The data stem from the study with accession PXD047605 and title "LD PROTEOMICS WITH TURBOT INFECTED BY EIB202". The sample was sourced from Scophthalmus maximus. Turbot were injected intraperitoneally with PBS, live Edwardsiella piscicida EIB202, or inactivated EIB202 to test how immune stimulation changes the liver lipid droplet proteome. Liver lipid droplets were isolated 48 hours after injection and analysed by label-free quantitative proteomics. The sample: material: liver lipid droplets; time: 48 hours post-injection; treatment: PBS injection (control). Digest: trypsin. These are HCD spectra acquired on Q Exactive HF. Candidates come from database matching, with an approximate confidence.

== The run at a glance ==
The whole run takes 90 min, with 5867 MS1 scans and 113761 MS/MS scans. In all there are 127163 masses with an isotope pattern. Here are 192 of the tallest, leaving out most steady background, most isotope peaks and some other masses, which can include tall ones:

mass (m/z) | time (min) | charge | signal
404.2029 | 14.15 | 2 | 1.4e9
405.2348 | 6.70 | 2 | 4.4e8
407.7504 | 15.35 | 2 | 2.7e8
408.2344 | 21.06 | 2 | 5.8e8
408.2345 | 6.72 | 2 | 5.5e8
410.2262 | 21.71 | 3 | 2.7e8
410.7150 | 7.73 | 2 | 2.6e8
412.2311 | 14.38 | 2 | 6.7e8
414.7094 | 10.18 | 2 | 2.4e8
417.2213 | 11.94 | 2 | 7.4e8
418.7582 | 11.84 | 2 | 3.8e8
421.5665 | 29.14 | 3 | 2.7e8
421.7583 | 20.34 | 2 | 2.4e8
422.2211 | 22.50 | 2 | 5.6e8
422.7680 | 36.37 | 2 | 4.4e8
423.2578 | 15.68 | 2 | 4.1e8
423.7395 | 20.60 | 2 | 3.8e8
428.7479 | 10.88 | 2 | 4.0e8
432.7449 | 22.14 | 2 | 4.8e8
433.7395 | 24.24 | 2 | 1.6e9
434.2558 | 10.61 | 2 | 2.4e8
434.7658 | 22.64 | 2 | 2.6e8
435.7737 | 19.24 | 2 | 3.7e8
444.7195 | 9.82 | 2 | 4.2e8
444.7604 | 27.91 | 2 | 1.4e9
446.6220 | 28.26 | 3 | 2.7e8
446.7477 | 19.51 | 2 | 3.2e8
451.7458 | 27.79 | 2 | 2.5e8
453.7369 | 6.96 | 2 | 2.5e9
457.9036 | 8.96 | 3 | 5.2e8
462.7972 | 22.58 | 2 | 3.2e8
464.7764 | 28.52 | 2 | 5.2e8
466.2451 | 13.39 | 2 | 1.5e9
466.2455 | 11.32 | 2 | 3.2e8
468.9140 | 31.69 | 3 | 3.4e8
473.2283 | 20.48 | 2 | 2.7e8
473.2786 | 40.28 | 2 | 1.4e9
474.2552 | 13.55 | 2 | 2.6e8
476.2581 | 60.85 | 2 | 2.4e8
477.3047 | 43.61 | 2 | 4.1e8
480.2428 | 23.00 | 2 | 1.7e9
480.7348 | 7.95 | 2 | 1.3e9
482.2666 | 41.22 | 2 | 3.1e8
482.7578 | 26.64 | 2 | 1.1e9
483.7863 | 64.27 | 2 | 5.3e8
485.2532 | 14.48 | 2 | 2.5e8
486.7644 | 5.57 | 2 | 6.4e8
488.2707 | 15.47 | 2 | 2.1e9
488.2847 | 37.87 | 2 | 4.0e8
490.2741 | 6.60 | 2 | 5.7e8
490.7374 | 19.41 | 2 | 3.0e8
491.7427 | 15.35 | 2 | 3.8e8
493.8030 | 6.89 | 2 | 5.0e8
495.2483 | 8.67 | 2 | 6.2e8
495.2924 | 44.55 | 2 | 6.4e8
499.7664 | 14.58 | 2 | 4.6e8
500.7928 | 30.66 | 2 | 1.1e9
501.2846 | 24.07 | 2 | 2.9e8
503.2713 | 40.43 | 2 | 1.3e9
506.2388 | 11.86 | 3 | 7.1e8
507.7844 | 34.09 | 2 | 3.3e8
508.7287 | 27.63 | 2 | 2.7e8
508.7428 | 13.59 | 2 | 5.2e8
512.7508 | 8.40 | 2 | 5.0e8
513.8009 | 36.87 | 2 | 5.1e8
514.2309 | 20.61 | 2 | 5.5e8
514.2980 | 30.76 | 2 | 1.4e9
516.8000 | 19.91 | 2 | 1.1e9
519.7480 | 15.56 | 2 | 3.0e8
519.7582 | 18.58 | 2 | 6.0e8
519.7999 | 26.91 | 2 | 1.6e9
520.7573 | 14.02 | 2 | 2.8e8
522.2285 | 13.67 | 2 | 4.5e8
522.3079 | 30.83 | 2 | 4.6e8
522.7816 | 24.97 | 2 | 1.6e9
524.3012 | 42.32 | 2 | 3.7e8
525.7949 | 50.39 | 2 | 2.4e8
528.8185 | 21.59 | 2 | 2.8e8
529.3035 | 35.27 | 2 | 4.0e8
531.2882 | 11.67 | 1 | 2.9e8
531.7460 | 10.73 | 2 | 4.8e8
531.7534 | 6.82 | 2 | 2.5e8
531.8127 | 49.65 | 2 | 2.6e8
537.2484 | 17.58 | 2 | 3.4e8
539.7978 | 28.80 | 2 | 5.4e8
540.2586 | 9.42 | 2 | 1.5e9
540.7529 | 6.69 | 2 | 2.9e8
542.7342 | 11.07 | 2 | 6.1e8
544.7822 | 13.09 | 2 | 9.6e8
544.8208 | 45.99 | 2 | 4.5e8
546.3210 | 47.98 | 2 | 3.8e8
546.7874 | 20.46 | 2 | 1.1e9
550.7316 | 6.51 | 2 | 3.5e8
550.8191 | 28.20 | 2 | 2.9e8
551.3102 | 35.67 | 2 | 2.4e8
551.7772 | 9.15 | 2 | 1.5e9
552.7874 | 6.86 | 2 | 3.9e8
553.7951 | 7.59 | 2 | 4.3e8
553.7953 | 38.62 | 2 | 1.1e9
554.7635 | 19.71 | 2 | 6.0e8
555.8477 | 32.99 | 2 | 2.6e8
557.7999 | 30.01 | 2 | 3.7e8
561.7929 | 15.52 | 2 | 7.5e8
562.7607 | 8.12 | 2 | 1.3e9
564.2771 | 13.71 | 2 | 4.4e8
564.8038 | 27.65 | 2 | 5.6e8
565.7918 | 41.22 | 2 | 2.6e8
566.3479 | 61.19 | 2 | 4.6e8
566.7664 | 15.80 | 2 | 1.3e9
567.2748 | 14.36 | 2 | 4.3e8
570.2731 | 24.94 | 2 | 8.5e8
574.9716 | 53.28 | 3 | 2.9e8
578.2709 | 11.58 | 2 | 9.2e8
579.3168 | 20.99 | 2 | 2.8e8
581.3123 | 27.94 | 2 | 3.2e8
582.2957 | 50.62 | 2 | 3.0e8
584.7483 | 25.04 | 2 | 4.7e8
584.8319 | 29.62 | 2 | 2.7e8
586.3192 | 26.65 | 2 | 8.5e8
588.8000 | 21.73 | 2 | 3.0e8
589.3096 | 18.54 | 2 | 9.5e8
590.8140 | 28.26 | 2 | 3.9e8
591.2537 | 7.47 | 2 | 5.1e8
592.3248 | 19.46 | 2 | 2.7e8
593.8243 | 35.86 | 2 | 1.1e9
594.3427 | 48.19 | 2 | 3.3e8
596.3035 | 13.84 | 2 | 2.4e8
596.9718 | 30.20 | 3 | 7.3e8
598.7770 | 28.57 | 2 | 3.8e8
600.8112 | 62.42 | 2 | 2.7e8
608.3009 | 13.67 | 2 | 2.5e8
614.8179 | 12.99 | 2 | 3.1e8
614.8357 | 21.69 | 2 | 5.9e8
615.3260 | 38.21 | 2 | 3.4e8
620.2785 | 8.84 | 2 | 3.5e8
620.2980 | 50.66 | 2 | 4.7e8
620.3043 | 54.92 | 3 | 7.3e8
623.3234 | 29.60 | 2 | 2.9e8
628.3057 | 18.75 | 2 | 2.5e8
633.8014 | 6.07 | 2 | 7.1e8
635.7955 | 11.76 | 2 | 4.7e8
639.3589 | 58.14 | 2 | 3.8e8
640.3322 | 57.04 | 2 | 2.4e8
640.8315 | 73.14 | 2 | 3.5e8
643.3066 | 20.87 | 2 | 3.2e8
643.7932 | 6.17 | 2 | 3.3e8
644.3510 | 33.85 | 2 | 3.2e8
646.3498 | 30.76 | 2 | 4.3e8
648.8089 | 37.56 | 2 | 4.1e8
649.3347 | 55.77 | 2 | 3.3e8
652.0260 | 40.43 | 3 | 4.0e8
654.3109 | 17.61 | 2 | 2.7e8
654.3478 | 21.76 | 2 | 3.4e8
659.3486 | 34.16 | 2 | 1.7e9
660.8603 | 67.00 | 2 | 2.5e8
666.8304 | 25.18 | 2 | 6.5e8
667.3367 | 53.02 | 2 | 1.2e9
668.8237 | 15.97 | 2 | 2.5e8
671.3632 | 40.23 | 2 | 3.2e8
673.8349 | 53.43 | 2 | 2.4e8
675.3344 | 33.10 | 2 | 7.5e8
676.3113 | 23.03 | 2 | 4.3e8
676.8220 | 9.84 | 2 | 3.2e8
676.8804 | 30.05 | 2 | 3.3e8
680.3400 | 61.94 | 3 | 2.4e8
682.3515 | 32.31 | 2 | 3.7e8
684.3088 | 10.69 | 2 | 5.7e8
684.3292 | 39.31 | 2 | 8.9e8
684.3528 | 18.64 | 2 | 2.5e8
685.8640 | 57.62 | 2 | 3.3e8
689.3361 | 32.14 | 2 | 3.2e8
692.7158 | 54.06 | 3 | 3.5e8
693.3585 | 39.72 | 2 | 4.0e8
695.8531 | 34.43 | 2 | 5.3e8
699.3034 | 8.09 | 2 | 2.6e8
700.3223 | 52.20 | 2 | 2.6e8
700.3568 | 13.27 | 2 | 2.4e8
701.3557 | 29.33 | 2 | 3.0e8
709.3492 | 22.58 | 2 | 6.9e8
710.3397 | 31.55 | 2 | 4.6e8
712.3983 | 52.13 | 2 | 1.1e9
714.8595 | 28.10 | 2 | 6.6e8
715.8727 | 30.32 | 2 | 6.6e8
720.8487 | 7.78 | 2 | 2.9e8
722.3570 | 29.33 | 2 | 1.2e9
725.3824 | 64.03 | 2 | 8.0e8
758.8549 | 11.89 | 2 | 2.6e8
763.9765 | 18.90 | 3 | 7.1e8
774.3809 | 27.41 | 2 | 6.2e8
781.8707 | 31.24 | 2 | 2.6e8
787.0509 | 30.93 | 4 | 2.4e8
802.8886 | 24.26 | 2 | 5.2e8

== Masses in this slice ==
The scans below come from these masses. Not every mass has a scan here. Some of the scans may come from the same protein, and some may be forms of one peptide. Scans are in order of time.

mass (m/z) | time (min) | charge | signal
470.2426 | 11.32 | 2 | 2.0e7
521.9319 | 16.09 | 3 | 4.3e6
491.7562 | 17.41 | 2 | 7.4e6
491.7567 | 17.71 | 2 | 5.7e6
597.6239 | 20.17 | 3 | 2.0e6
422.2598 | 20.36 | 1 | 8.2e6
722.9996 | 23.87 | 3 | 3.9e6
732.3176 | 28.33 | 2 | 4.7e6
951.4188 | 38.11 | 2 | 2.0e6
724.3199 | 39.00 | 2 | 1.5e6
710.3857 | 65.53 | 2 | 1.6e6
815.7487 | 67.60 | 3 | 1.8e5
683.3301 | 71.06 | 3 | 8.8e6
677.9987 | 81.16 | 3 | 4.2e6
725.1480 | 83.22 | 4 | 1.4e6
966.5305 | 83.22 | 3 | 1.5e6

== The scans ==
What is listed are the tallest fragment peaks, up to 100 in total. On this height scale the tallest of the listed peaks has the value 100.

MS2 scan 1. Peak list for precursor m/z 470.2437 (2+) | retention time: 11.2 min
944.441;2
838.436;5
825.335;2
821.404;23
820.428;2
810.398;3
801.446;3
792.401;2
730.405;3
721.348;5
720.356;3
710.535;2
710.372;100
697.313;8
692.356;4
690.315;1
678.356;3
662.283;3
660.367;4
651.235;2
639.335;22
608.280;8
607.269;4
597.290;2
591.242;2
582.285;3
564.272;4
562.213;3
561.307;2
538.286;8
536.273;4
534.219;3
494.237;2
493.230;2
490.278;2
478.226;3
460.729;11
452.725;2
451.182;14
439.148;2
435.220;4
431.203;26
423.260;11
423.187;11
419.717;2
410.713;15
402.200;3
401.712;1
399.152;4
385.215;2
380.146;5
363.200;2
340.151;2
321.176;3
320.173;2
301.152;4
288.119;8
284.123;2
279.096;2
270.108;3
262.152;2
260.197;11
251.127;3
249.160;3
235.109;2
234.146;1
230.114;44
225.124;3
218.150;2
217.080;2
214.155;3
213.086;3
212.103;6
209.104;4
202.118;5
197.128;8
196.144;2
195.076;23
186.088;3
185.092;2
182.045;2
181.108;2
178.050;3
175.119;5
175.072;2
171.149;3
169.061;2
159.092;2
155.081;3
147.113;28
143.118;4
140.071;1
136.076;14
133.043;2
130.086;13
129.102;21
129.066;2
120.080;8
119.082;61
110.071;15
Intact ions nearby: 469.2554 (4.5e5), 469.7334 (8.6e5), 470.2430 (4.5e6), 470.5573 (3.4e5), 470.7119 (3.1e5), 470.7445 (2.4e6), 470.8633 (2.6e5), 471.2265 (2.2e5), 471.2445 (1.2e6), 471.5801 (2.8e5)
Best hit: TQATDYIK (0.99)
Peak identities: 710.37 = y_6; 230.11 = b_2; 147.11 = y_1; 821.40 = y_7-NH3; 639.34 = y_5; 129.10 = y_1-H2O; 410.71 = y_7-H2O++; 451.18 = int. ATDY; 136.08 = immonium Y; 130.09 = y_1-NH3; 423.26 = y_3; 260.20 = y_2; 538.29 = y_4; 288.12 = int. ATD; 212.10 = b_2-H2O; 202.12 = a_2; 838.44 = y_7; 380.15 = int. TDY; 692.36 = y_6-H2O; 301.15 = b_3; 213.09 = b_2-NH3; 270.11 = int. ATD-H2O; 402.20 = b_4; 662.28 = b_6-H2O; 419.72 = y_7++; 820.43 = y_7-H2O; 284.12 = b_3-NH3; 279.10 = int. DY; 217.08 = int. TD; 320.17 = y_5++; 493.23 = int. TDYI
Probable co-eluting peptide: QLDFNSSK (2+), giving 234.15 = y_2; 321.18 = y_3; 435.22 = y_4; 582.29 = y_5; 697.31 = y_6; 810.40 = y_7

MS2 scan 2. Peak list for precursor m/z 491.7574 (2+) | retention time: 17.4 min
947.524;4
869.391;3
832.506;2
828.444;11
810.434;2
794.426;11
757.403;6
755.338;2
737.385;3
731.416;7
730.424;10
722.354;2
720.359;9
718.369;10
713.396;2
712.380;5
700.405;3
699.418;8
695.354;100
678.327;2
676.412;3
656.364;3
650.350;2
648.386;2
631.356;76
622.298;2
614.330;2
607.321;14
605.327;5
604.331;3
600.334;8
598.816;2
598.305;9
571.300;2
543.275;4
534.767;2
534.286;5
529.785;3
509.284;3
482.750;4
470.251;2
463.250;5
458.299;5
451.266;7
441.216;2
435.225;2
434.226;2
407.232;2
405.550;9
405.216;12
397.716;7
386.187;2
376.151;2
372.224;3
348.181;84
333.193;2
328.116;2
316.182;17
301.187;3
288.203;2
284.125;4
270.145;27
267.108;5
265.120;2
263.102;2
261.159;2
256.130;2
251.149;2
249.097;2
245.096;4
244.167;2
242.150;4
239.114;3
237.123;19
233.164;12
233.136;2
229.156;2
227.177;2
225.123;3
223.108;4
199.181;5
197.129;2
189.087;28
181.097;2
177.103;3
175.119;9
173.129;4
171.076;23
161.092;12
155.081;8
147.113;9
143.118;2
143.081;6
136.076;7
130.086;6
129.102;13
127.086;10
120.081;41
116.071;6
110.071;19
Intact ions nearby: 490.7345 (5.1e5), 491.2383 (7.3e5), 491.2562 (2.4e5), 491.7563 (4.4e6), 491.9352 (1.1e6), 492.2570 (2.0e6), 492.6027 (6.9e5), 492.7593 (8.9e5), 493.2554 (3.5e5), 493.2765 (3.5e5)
Best hit: STVPM[Oxidation]YIR (0.99)
Peak identities: 695.35 = y_5; 348.18 = y_5++; 631.36 = y_5-CH4SO; 189.09 = b_2; 270.15 = b_3-H2O; 171.08 = b_2-H2O; 316.18 = y_5-CH4SO++; 161.09 = a_2; 794.43 = y_6; 730.42 = y_6-CH4SO; 598.31 = y_4; 175.12 = y_1; 397.72 = y_6++; 136.08 = immonium Y; 451.27 = y_3; 482.75 = precursor-H2O++; 678.33 = y_5-NH3; 288.20 = y_2
Probable co-eluting peptide: GPEVDIAGPK (2+), giving 147.11 = y_1; 155.08 = b_2; 244.17 = y_2; 284.13 = b_3; 301.19 = y_3; 372.22 = y_4; 600.33 = y_6; 828.44 = y_8

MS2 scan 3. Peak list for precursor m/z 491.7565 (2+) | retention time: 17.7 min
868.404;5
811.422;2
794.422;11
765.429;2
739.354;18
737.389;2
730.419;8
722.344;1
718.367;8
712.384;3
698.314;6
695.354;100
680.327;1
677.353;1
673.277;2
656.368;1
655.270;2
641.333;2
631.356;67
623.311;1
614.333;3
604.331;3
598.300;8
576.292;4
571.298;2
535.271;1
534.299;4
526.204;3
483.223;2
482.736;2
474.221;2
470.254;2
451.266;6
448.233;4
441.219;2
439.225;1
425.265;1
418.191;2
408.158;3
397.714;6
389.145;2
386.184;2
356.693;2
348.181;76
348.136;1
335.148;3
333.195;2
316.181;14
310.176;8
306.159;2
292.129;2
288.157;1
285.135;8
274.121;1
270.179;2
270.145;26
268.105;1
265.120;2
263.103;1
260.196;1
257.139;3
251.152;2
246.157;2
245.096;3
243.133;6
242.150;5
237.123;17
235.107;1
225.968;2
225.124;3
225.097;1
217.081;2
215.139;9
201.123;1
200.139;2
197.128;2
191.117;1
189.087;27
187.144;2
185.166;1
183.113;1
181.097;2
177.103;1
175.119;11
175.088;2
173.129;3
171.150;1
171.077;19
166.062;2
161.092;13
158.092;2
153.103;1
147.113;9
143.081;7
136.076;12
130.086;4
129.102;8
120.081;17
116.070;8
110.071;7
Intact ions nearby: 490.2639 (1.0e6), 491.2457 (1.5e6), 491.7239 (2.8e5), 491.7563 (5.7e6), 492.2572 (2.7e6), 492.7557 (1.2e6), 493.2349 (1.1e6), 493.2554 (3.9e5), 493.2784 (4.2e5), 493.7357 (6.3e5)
Same precursor as scan 2 and at about the same time. Shared peaks include scan 2's b_2, y_1, y_3, y_4, y_5, y_5++, y_6 and y_6++.
Best hit: STVPM[Oxidation]YIR (0.99)
Peak identities: 695.35 = y_5; 348.18 = y_5++; 631.36 = y_5-CH4SO; 189.09 = b_2; 270.15 = b_3-H2O; 171.08 = b_2-H2O; 316.18 = y_5-CH4SO++; 161.09 = a_2; 136.08 = immonium Y; 175.12 = y_1; 794.42 = y_6; 598.30 = y_4; 730.42 = y_6-CH4SO; 397.71 = y_6++; 451.27 = y_3; 448.23 = y_7++; 534.30 = y_4-CH4SO; 173.13 = int. TV-CO; 245.10 = int. PM[Oxidation]; 408.16 = int. PM[Oxidation]Y; 158.09 = y_1-NH3; 197.13 = int. VP; 201.12 = int. TV; 288.16 = b_3; 183.11 = int. TV-H2O

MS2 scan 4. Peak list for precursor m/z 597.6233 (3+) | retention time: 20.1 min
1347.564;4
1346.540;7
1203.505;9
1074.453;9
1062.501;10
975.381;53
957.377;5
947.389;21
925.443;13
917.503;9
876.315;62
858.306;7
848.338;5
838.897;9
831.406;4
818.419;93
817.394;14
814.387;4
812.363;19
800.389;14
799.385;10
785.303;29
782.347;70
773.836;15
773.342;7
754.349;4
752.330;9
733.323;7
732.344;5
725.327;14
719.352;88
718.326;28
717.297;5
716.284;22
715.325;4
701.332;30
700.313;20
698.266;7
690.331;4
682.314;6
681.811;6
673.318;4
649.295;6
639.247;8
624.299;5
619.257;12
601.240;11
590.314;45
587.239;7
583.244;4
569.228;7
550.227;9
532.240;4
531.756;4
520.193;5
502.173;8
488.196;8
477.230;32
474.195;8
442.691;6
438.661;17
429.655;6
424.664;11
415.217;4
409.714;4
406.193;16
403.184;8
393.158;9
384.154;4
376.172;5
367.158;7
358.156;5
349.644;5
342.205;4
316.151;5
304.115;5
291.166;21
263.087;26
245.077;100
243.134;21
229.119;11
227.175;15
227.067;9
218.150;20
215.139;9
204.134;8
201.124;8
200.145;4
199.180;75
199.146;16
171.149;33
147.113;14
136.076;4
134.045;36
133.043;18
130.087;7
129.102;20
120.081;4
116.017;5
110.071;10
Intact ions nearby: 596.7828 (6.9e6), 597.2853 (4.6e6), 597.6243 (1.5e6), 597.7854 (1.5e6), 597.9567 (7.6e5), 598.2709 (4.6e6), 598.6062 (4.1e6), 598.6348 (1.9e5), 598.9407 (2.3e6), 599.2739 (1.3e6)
Best hit: LINSDNAHIYVC[Carbamidomethyl]GDAK isolated at M+1 (0.99)
Peak identities: 199.18 = a_2; 782.35 = y_14++; 218.15 = y_2; 129.10 = y_1-H2O; 812.36 = y_7; 133.04 = immonium C(cam); 773.84 = y_14-NH3++; 227.18 = b_2; 725.33 = y_13++; 147.11 = y_1; 925.44 = y_8; 1062.50 = y_9; 110.07 = immonium H; 550.23 = y_5; 838.90 = y_15++; 201.12 = y_2-NH3; 773.34 = y_14-H2O++; 130.09 = y_1-NH3; 682.31 = y_12++ isotope; 649.30 = y_6; 681.81 = y_12++; 624.30 = y_11++; 316.15 = y_3-NH3; 531.76 = y_9++; 136.08 = immonium Y

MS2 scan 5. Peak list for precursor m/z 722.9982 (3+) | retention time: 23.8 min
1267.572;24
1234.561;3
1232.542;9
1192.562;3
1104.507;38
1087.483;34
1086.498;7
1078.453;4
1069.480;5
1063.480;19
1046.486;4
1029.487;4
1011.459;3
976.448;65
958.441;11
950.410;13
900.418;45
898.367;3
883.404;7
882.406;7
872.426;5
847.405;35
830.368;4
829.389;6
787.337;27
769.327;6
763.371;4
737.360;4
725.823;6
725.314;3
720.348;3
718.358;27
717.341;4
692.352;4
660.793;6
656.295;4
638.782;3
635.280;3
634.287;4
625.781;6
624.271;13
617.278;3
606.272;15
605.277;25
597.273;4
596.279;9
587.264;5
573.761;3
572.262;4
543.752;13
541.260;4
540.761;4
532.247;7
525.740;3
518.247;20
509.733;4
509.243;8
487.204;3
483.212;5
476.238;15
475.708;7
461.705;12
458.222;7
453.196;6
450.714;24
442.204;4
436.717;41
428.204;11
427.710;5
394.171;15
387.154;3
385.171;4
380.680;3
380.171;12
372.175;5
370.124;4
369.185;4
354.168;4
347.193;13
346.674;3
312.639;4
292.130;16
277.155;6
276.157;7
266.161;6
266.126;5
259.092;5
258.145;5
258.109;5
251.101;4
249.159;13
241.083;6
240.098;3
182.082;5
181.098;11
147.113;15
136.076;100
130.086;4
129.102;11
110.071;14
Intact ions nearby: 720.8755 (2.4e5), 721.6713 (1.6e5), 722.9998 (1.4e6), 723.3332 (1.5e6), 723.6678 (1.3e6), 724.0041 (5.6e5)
Best hit: HKNEDYLYQEELEEAEK (0.99)
Peak identities: 136.08 = immonium Y; 976.45 = y_8; 900.42 = b_7; 1104.51 = y_9; 847.41 = y_7; 1087.48 = y_9-NH3; 787.34 = b_6; 718.36 = y_6; 605.28 = y_5; 1267.57 = y_10; 450.71 = b_7++; 1063.48 = b_8; 292.13 = int. YQ; 476.24 = y_4; 147.11 = y_1; 394.17 = b_6++; 606.27 = b_5-H2O; 110.07 = immonium H; 347.19 = y_3; 543.75 = y_9-H2O++; 249.16 = int. YL-CO; 624.27 = b_5; 958.44 = y_8-H2O; 129.10 = y_1-H2O; 596.28 = b_9++; 509.24 = b_4; 276.16 = y_2; 532.25 = b_8++; 1086.50 = y_9-H2O; 883.40 = b_7-NH3; 882.41 = b_7-H2O; 458.22 = y_4-H2O; 769.33 = b_6-H2O; 277.16 = int. YL; 829.39 = y_7-H2O; 625.78 = y_10-NH3++; 241.08 = int. EE-H2O; 266.16 = b_2; 660.79 = b_10++; 587.26 = y_5-H2O; 259.09 = int. EE; 372.18 = int. EEL; 872.43 = a_7; 258.15 = y_2-H2O; 258.11 = int. QE; 830.37 = y_7-NH3; 634.29 = y_10++; 354.17 = int. EEL-H2O; 312.64 = b_5++; 130.09 = y_1-NH3; 385.17 = b_6-H2O++; 442.20 = b_7-NH3++; 725.31 = b_11++; 387.15 = int. QEE; 240.10 = int. QE-H2O

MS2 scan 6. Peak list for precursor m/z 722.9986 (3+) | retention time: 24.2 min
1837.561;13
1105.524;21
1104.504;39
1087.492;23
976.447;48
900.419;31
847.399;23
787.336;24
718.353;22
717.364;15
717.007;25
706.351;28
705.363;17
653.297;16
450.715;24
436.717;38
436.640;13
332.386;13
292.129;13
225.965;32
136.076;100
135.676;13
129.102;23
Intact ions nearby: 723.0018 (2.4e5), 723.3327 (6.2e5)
Same precursor as scan 5 and at about the same time. Recurring here: scan 5's b_6, b_7, b_7++, y_6, y_7, y_8 and y_9.
Best hit: HKNEDYLYQEELEEAEK (0.90)
Peak identities: 136.08 = immonium Y; 976.45 = y_8; 1104.50 = y_9; 900.42 = b_7; 450.72 = b_7++; 787.34 = b_6; 129.10 = y_1-H2O; 847.40 = y_7; 718.35 = y_6; 292.13 = int. YQ

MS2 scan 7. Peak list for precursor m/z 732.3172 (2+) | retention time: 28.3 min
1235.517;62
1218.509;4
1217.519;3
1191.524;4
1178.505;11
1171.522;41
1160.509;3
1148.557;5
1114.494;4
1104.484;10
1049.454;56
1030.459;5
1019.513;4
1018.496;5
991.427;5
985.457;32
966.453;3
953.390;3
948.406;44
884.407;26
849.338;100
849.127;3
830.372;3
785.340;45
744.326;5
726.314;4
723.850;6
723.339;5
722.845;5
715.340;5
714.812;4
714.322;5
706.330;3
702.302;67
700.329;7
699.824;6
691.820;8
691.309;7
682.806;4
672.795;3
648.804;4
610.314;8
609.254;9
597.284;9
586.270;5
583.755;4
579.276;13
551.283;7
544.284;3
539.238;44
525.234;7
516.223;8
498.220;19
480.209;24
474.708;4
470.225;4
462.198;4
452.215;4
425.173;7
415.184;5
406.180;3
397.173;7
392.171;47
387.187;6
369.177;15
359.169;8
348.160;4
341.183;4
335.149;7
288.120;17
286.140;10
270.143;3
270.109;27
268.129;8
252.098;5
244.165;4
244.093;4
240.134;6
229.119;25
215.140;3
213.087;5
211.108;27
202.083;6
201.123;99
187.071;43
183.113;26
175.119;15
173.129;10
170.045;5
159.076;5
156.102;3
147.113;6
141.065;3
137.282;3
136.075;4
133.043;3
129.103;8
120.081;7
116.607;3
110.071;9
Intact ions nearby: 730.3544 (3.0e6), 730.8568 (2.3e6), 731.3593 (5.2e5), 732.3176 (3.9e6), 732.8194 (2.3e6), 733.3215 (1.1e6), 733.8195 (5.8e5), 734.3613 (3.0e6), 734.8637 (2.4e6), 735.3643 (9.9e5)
Best hit: EVGETVM[Oxidation]YFGC[Carbamidomethyl]R (0.99)
Peak identities: 849.34 = y_6; 201.12 = a_2; 702.30 = y_5; 1235.52 = y_10; 1049.45 = y_8; 392.17 = y_3; 785.34 = y_6-CH4SO; 539.24 = y_4; 948.41 = y_7; 187.07 = int. GE; 1171.52 = y_10-CH4SO; 985.46 = y_8-CH4SO; 270.11 = int. GET-H2O; 211.11 = b_2-H2O; 884.41 = y_7-CH4SO; 229.12 = b_2; 498.22 = b_5-H2O; 288.12 = int. GET; 175.12 = y_1; 1178.51 = y_9; 286.14 = b_3; 597.28 = b_6-H2O; 609.25 = y_10-H2O++; 268.13 = b_3-H2O; 397.17 = b_4-H2O; 335.15 = y_2; 120.08 = immonium F; 425.17 = y_6++; 525.23 = y_8++; 387.19 = a_4; 159.08 = int. GE-CO; 744.33 = b_7-H2O; 415.18 = b_4; 474.71 = y_7++; 1114.49 = y_9-CH4SO; 136.08 = immonium Y; 348.16 = int. TVM[Oxidation]; 133.04 = immonium C(cam); 1217.52 = y_10-H2O

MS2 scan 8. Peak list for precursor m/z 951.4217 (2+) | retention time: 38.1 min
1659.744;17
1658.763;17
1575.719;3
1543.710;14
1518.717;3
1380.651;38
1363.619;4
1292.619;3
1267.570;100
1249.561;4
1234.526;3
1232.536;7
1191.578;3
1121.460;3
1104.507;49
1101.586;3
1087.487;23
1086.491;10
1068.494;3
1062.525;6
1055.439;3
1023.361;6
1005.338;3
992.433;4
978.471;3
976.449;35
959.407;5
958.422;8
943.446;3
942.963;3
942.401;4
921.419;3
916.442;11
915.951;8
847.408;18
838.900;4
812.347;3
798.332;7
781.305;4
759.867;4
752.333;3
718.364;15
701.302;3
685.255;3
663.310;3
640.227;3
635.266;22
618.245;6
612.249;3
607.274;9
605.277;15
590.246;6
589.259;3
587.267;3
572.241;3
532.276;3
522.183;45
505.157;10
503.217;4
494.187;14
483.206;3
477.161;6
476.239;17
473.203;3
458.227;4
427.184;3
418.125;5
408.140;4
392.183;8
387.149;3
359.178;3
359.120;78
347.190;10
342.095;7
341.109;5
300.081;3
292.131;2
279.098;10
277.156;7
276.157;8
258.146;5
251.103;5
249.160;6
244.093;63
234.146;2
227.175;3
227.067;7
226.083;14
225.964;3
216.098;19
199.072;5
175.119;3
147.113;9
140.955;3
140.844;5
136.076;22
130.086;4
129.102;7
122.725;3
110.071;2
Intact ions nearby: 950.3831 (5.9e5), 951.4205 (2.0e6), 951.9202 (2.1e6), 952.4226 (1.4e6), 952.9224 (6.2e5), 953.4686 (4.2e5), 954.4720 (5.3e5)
Relative to scan 5, this peptide measures about 265.14 Da lighter. The peaks in common include that scan's y_3, y_4, y_5, y_6, y_7, y_8, y_9 and y_10. Shifted by that mass: that scan's b_4 to 244.09 (b_2 here), b_5 to 359.12 (b_3 here), b_6 to 522.18 (b_4 here), b_7 to 635.27 (b_5 here), b_8 to 798.33 (b_6 here).
Best hit: NEDYLYQEELEEAEK (0.99)
Peak identities: 1267.57 = y_10; 359.12 = b_3; 244.09 = b_2; 1104.51 = y_9; 522.18 = b_4; 1380.65 = y_11; 976.45 = y_8; 1087.49 = y_9-NH3; 635.27 = b_5; 136.08 = immonium Y; 216.10 = a_2; 847.41 = y_7; 476.24 = y_4; 1658.76 = y_13; 605.28 = y_5; 718.36 = y_6; 226.08 = b_2-H2O; 1543.71 = y_12; 494.19 = a_4; 279.10 = int. DY; 347.19 = y_3; 1086.49 = y_9-H2O; 505.16 = b_4-NH3; 147.11 = y_1; 607.27 = a_5; 392.18 = int. DYL; 276.16 = y_2; 277.16 = int. YL; 129.10 = y_1-H2O; 342.10 = b_3-NH3; 227.07 = b_2-NH3; 798.33 = b_6; 249.16 = int. YL-CO; 618.25 = b_5-NH3; 251.10 = int. DY-CO; 341.11 = b_3-H2O; 258.15 = y_2-H2O; 408.14 = int. EDY; 130.09 = y_1-NH3; 458.23 = y_4-H2O; 1249.56 = y_10-H2O; 942.40 = precursor-H2O++; 1363.62 = y_11-NH3; 781.31 = b_6-NH3; 1055.44 = b_8; 587.27 = y_5-H2O; 387.15 = int. QEE; 292.13 = int. YQ

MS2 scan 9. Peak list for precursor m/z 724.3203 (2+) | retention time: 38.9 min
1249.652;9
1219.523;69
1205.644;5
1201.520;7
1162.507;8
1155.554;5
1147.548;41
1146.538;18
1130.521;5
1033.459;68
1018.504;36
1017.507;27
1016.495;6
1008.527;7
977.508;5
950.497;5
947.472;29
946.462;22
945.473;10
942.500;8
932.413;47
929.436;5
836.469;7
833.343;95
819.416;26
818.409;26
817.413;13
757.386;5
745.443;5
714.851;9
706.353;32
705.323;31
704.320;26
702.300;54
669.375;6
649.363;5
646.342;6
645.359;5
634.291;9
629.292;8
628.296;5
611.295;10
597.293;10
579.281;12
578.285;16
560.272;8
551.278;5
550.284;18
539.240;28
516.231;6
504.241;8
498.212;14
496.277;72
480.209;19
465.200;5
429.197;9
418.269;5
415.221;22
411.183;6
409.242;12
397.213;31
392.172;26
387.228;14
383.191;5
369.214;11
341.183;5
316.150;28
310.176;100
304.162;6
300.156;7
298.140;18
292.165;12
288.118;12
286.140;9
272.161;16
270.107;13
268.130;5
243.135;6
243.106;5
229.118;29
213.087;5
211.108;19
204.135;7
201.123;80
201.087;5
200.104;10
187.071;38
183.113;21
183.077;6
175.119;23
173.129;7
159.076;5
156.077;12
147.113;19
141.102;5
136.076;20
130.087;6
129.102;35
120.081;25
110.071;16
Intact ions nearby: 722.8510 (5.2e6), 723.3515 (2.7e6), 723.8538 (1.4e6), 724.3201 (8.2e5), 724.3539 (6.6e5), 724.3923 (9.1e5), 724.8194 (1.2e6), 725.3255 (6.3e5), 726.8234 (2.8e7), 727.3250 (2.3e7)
Compared with scan 7, the neutral mass is about 15.99 Da lighter. Recurring here: that scan's b_2, b_3, y_1, y_3, y_4 and y_5. Shifted by that mass: scan 7's y_6 to 833.34, y_7 to 932.41, y_8 to 1033.46, y_9 to 1162.51, y_10 to 1219.52.
Best hit: EVGETVMYFGC[Carbamidomethyl]R (0.99)
Peak identities: 833.34 = y_6; 201.12 = a_2; 1219.52 = y_10; 1033.46 = y_8; 702.30 = y_5; 932.41 = y_7; 229.12 = b_2; 539.24 = y_4; 392.17 = y_3; 120.08 = immonium F; 175.12 = y_1; 136.08 = immonium Y; 211.11 = b_2-H2O; 270.11 = int. GET-H2O; 288.12 = int. GET; 597.29 = b_6-H2O; 286.14 = b_3; 1162.51 = y_9; 1201.52 = y_10-H2O; 516.23 = b_5; 268.13 = b_3-H2O

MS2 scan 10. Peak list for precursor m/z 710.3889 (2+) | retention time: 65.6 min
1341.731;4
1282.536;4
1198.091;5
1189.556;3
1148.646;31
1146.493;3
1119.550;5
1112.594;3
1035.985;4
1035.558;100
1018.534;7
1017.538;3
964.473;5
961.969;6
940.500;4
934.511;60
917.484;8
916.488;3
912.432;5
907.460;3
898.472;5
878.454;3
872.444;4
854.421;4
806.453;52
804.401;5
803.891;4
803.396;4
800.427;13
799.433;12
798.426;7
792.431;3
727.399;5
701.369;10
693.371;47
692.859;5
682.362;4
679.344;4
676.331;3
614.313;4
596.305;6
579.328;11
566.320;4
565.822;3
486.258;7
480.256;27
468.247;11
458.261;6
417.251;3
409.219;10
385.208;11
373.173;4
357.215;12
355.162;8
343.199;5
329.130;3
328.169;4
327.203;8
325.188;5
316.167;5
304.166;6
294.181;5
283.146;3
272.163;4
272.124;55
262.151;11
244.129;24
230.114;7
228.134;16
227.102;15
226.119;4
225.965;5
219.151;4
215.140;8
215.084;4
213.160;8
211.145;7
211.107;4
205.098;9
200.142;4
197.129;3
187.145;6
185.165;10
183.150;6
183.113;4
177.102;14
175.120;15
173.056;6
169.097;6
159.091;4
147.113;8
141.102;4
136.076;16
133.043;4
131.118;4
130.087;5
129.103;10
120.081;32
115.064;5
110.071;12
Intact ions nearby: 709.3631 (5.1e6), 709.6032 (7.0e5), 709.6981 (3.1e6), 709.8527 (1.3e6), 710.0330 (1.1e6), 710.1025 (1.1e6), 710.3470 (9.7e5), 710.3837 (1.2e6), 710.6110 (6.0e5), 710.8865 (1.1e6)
Best hit: N[Deamidated]GVLTQLNVAFSR (0.90)
Peak identities: 1035.56 = y_9; 934.51 = y_8; 272.12 = b_3; 806.45 = y_7; 693.37 = y_6; 120.08 = immonium F; 1148.65 = y_10; 480.26 = y_4; 244.13 = a_3; 228.13 = int. LN; 175.12 = y_1; 357.22 = a_4; 468.25 = b_5-H2O; 579.33 = y_5; 385.21 = b_4; 262.15 = y_2; 409.22 = y_3; 185.17 = int. VL-CO; 917.48 = y_8-NH3; 215.14 = int. LT; 213.16 = int. VL; 327.20 = int. LNV; 486.26 = b_5; 230.11 = int. TQ; 1018.53 = y_9-NH3; 596.31 = b_6-H2O; 187.15 = int. LT-CO; 173.06 = b_2; 458.26 = a_5; 325.19 = int. LTQ-H2O; 343.20 = int. LTQ; 727.40 = b_7; 566.32 = y_10-H2O++ isotope; 614.31 = b_6; 197.13 = int. LT-H2O; 565.82 = y_10-H2O++

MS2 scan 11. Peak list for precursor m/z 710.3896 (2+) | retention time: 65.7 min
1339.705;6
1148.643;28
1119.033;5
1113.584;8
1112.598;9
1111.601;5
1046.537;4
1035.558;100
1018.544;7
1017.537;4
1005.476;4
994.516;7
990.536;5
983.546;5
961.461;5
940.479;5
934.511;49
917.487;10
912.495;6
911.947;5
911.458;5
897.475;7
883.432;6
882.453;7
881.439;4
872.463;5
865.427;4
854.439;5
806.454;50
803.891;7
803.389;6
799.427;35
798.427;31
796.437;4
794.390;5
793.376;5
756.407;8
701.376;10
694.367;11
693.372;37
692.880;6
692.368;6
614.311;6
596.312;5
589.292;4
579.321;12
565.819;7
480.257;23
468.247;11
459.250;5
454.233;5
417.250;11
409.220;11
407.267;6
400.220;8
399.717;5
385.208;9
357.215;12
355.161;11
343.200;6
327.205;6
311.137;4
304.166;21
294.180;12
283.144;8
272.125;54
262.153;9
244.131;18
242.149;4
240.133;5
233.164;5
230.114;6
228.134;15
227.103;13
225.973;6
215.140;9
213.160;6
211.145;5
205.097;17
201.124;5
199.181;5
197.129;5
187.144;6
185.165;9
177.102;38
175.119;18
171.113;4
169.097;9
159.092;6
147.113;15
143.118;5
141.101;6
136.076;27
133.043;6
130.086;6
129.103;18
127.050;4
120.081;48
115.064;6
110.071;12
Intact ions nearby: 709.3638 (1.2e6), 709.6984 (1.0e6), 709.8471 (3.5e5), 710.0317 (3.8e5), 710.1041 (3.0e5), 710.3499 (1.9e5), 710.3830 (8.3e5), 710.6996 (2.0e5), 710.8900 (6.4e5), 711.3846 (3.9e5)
Same precursor as scan 10 and at about the same time. Recurring here: scan 10's y_3, y_4, y_5, y_6, y_7, y_8, y_9 and y_10.
Best hit: N[Deamidated]GVLTQLNVAFSR (0.90)
Peak identities: 1035.56 = y_9; 272.13 = b_3; 806.45 = y_7; 934.51 = y_8; 120.08 = immonium F; 693.37 = y_6; 1148.64 = y_10; 480.26 = y_4; 175.12 = y_1; 244.13 = a_3; 228.13 = int. LN; 357.22 = a_4; 579.32 = y_5; 409.22 = y_3; 468.25 = b_5-H2O; 701.38 = precursor-H2O++; 917.49 = y_8-NH3; 215.14 = int. LT; 185.17 = int. VL-CO; 262.15 = y_2; 385.21 = b_4; 565.82 = y_10-H2O++; 994.52 = b_10-NH3; 327.21 = int. LNV; 614.31 = b_6; 343.20 = int. LTQ; 213.16 = int. VL; 230.11 = int. TQ; 187.14 = int. LT-CO; 197.13 = int. LT-H2O; 459.25 = y_8-NH3++; 143.12 = int. VA-CO; 242.15 = int. QL; 171.11 = int. VA

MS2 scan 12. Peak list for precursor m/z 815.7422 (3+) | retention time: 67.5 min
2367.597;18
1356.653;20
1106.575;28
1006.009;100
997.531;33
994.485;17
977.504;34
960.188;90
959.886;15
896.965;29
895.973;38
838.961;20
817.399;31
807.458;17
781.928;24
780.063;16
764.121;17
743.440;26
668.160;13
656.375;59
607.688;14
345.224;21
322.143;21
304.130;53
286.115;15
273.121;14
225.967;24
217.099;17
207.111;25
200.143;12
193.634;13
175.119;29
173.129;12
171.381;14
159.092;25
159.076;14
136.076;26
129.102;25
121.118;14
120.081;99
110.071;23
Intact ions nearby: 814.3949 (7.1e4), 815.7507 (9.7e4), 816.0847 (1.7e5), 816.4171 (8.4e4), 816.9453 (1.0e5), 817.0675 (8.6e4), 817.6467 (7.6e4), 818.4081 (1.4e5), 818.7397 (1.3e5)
Best hit: unassigned

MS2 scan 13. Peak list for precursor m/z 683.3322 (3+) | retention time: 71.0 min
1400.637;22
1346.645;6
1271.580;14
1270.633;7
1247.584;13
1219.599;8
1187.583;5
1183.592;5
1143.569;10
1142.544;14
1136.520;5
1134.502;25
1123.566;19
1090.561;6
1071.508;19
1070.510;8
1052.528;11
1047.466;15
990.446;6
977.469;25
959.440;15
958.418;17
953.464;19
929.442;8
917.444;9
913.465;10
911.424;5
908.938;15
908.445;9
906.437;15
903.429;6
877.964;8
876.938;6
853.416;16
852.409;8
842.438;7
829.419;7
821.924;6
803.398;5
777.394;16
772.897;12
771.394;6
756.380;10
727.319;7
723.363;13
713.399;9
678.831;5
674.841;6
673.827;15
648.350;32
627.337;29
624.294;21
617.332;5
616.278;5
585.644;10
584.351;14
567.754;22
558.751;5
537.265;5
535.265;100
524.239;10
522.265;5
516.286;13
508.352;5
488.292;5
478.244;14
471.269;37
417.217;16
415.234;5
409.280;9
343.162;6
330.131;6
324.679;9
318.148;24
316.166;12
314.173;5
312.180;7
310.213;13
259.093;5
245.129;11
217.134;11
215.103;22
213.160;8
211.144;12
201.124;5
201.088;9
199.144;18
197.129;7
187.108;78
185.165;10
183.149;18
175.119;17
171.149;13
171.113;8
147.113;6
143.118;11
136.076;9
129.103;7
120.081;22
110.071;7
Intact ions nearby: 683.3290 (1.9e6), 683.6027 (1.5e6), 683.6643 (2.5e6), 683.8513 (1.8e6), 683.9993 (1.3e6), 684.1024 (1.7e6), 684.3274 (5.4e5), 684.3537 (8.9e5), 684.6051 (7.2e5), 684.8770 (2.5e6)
Best hit: DVQTTFHEIAEEIGGM[Oxidation]VR (0.99)
Peak identities: 535.27 = y_5; 187.11 = a_2; 471.27 = y_5-CH4SO; 648.35 = y_6; 977.47 = y_9; 215.10 = b_2; 1400.64 = b_12; 120.08 = immonium F; 1071.51 = b_9; 175.12 = y_1; 958.42 = b_8; 853.42 = y_15++; 777.39 = y_7; 908.94 = y_16-NH3++; 906.44 = y_8; 584.35 = y_6-CH4SO; 1142.54 = b_10; 1271.58 = b_11; 478.24 = y_4; 316.17 = y_6-NH3++; 917.44 = y_16++; 324.68 = y_6++; 201.09 = int. AE; 908.45 = y_16-H2O++; 713.40 = y_7-CH4SO; 1219.60 = y_11; 842.44 = y_8-CH4SO; 110.07 = immonium H; 343.16 = b_3; 1090.56 = y_10; 330.13 = int. AEE; 259.09 = int. EE; 537.27 = y_10-NH3++; 314.17 = int. EIA; 678.83 = y_12++
Probable co-eluting peptide: GLM[Oxidation]VVTGSESPIVVVLSGSM[Oxidation]EPAFHR (4+), giving 171.11 = b_2; 312.18 = y_2; 318.15 = b_3; 417.22 = b_4; 516.29 = b_5; 617.33 = b_6; 627.34 = y_5; 756.38 = y_6; 990.45 = y_8; 1047.47 = y_9; 1134.50 = y_10; 1247.58 = y_11; 1346.65 = y_12

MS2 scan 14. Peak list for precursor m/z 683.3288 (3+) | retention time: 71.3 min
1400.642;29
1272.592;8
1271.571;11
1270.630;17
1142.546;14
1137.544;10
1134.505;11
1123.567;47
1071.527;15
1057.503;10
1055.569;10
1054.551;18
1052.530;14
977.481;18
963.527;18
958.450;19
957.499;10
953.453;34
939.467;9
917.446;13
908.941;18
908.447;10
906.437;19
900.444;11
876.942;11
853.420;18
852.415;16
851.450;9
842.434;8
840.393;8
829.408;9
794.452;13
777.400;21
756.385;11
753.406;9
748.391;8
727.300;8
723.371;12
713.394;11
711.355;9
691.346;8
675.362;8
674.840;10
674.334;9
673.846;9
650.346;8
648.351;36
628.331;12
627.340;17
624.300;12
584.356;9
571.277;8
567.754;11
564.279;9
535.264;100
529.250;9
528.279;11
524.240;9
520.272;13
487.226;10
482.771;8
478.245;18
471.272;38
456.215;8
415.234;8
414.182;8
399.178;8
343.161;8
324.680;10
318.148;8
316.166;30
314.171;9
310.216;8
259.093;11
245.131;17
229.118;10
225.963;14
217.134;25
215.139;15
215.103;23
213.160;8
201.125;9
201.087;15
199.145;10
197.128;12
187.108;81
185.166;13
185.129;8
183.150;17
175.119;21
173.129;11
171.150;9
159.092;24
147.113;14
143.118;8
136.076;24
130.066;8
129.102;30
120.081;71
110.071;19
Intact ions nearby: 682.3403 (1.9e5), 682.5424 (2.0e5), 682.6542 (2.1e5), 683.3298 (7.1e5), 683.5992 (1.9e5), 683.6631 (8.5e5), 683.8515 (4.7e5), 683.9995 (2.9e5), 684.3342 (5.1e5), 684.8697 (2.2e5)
Same precursor as scan 13 and at about the same time. Recurring here: scan 13's y_5, y_6, y_6++, y_7, y_8, y_9, y_15++ and y_16++.
Best hit: DVQTTFHEIAEEIGGM[Oxidation]VR (0.99)
Peak identities: 535.26 = y_5; 187.11 = a_2; 120.08 = immonium F; 471.27 = y_5-CH4SO; 648.35 = y_6; 316.17 = y_6-NH3++; 1400.64 = b_12; 215.10 = b_2; 777.40 = y_7; 175.12 = y_1; 958.45 = y_17-NH3++; 110.07 = immonium H; 906.44 = y_8; 977.48 = y_9; 908.94 = y_16-NH3++; 478.25 = y_4; 853.42 = y_15++; 1071.53 = b_9; 1142.55 = b_10; 917.45 = y_16++; 713.39 = y_7-CH4SO; 1271.57 = b_11; 908.45 = y_16-H2O++; 324.68 = y_6++; 584.36 = y_6-CH4SO; 314.17 = int. EIA; 343.16 = b_3; 414.18 = int. FHE; 842.43 = y_8-CH4SO
Probable co-eluting peptide: GLM[Oxidation]VVTGSESPIVVVLSGSM[Oxidation]EPAFHR (4+), giving 318.15 = b_3; 627.34 = y_5; 756.39 = y_6; 1134.51 = y_10

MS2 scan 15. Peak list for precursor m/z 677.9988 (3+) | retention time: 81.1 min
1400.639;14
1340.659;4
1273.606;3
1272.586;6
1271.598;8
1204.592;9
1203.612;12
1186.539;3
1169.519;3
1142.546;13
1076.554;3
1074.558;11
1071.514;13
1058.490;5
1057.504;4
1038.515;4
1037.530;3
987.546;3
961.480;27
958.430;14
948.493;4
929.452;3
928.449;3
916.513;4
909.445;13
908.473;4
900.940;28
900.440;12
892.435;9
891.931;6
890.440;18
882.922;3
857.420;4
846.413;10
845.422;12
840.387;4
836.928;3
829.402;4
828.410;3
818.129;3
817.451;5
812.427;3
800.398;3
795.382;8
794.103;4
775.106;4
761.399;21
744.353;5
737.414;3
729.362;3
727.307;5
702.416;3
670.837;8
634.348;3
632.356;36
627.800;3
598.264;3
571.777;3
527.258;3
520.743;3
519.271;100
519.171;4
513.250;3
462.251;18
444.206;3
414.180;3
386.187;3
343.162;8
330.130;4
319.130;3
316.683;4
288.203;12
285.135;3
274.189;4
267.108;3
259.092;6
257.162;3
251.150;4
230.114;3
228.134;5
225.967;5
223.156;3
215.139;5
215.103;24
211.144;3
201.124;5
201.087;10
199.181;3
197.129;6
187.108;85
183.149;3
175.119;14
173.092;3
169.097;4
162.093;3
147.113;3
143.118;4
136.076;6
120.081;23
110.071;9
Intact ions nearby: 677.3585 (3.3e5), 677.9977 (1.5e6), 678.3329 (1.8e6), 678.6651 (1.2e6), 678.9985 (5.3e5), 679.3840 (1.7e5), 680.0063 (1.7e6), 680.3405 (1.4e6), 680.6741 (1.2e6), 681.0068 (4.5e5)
Relative to scan 14, the neutral mass is about 15.99 Da lighter. The peaks in common include scan 14's b_2, b_3, b_9, b_10, b_11, b_12 and y_1. Moved by the same mass, divided by the ion's charge: scan 14's y_4 to 462.25, y_5 to 519.27, y_6 to 632.36, y_6++ to 316.68, y_7 to 761.40.
Best hit: DVQTTFHEIAEEIGGMVR (0.99)
Peak identities: 519.27 = y_5; 187.11 = a_2; 632.36 = y_6; 900.94 = y_16-NH3++; 961.48 = y_9; 215.10 = b_2; 120.08 = immonium F; 761.40 = y_7; 890.44 = y_8; 462.25 = y_4; 175.12 = y_1; 1400.64 = b_12; 958.43 = b_8; 909.45 = y_16++; 1142.55 = b_10; 1071.51 = b_9; 900.44 = y_16-H2O++; 1203.61 = y_11; 845.42 = y_15++; 1074.56 = y_10; 201.09 = int. AE; 110.07 = immonium H; 1271.60 = b_11; 343.16 = b_3; 670.84 = y_12++; 259.09 = int. EE; 228.13 = int. VQ; 1340.66 = y_12; 330.13 = int. AEE; 274.19 = y_2; 316.68 = y_6++; 527.26 = b_9-H2O++; 571.78 = b_10++; 929.45 = b_17++; 285.14 = int. FH; 230.11 = int. QT; 414.18 = int. FHE; 267.11 = int. HE; 173.09 = int. AE-CO; 257.16 = y_2-NH3; 444.21 = b_4

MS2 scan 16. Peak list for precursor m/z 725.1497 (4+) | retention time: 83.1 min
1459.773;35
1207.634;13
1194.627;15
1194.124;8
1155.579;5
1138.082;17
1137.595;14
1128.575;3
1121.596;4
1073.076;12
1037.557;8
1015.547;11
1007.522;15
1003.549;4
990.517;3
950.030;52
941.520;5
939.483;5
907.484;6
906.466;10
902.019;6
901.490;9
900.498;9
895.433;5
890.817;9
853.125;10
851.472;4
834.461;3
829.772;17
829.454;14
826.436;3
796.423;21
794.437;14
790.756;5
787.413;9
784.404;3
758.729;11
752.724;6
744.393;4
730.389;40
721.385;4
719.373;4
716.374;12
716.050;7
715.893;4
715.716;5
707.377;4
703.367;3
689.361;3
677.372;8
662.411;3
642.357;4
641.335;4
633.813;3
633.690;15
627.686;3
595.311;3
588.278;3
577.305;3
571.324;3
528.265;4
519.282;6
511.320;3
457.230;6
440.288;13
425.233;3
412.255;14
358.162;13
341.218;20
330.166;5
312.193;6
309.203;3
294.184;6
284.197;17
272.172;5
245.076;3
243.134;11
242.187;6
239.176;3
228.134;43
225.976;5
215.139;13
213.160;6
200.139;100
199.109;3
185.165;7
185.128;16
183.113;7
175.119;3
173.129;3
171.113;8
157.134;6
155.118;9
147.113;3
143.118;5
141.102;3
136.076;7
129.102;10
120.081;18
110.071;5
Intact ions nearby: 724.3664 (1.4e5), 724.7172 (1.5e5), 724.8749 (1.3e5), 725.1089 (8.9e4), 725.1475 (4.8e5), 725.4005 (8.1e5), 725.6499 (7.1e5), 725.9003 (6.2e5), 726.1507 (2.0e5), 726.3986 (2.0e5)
Best hit: NILAVLEDMPTLKPPIDHLC[Carbamidomethyl]ELLPR (0.99)
Peak identities: 200.14 = a_2; 950.03 = y_16++; 228.13 = b_2; 730.39 = y_12++; 1459.77 = y_12; 796.42 = y_20+++; 341.22 = b_3; 284.20 = int. LAV; 185.13 = int. LA; 633.69 = y_16+++; 1194.63 = y_20++ isotope; 794.44 = y_13++; 1137.60 = y_19++; 412.26 = b_4; 215.14 = int. TL; 440.29 = int. PTLK; 358.16 = int. LED; 758.73 = y_19+++; 243.13 = int. LE; 1015.55 = y_17++; 853.13 = y_22+++; 787.41 = y_6; 890.82 = y_23+++; 900.50 = y_7; 171.11 = int. AV; 1194.12 = y_20++; 1037.56 = y_8; 677.37 = y_17+++; 185.17 = int. VL-CO; 716.05 = y_18+++ isotope; 519.28 = y_8++; 157.13 = int. LA-CO; 242.19 = int. LK; 312.19 = int. PTL; 457.23 = int. VLED; 213.16 = int. VL; 294.18 = int. PTL-H2O; 110.07 = immonium H; 272.17 = y_2; 143.12 = int. AV-CO; 941.52 = y_16-NH3++; 715.72 = y_18+++; 721.39 = y_12-H2O++; 1128.58 = y_19-H2O++; 199.11 = int. PT; 511.32 = b_5; 175.12 = y_1; 245.08 = int. ED

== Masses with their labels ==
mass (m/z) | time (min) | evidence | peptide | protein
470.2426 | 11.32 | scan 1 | TQATDYIK | POR
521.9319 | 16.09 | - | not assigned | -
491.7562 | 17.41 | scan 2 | STVPM[Oxidation]YIR | POR
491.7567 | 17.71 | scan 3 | STVPM[Oxidation]YIR | POR
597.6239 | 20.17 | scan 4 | LINSDNAHIYVC[Carbamidomethyl]GDAK isolated at M+1 | POR
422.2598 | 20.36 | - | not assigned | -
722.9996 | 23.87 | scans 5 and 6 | HKNEDYLYQEELEEAEK | POR
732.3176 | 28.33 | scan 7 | EVGETVM[Oxidation]YFGC[Carbamidomethyl]R | POR
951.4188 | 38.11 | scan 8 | NEDYLYQEELEEAEK | POR
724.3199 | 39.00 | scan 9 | EVGETVMYFGC[Carbamidomethyl]R | POR
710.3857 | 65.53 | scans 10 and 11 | N[Deamidated]GVLTQLNVAFSR | POR
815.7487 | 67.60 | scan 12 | not assigned | -
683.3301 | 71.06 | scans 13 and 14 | DVQTTFHEIAEEIGGM[Oxidation]VR | POR
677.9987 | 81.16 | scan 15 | DVQTTFHEIAEEIGGMVR | POR
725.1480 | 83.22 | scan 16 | NILAVLEDMPTLKPPIDHLC[Carbamidomethyl]ELLPR | POR
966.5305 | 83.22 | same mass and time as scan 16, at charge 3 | NILAVLEDMPTLKPPIDHLC[Carbamidomethyl]ELLPR | POR

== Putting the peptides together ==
- Scans 1, 2, 3, 4, 5, 6, 7, 8, 9, 10, 11, 13, 14, 15 and 16: 9 peptides of NADPH--cytochrome P450 reductase (POR, A0A2U9B5W8). These scans cover residues 766-790, 846-853, 895-936, 958-973 and 978-1003 of its 1445 residues.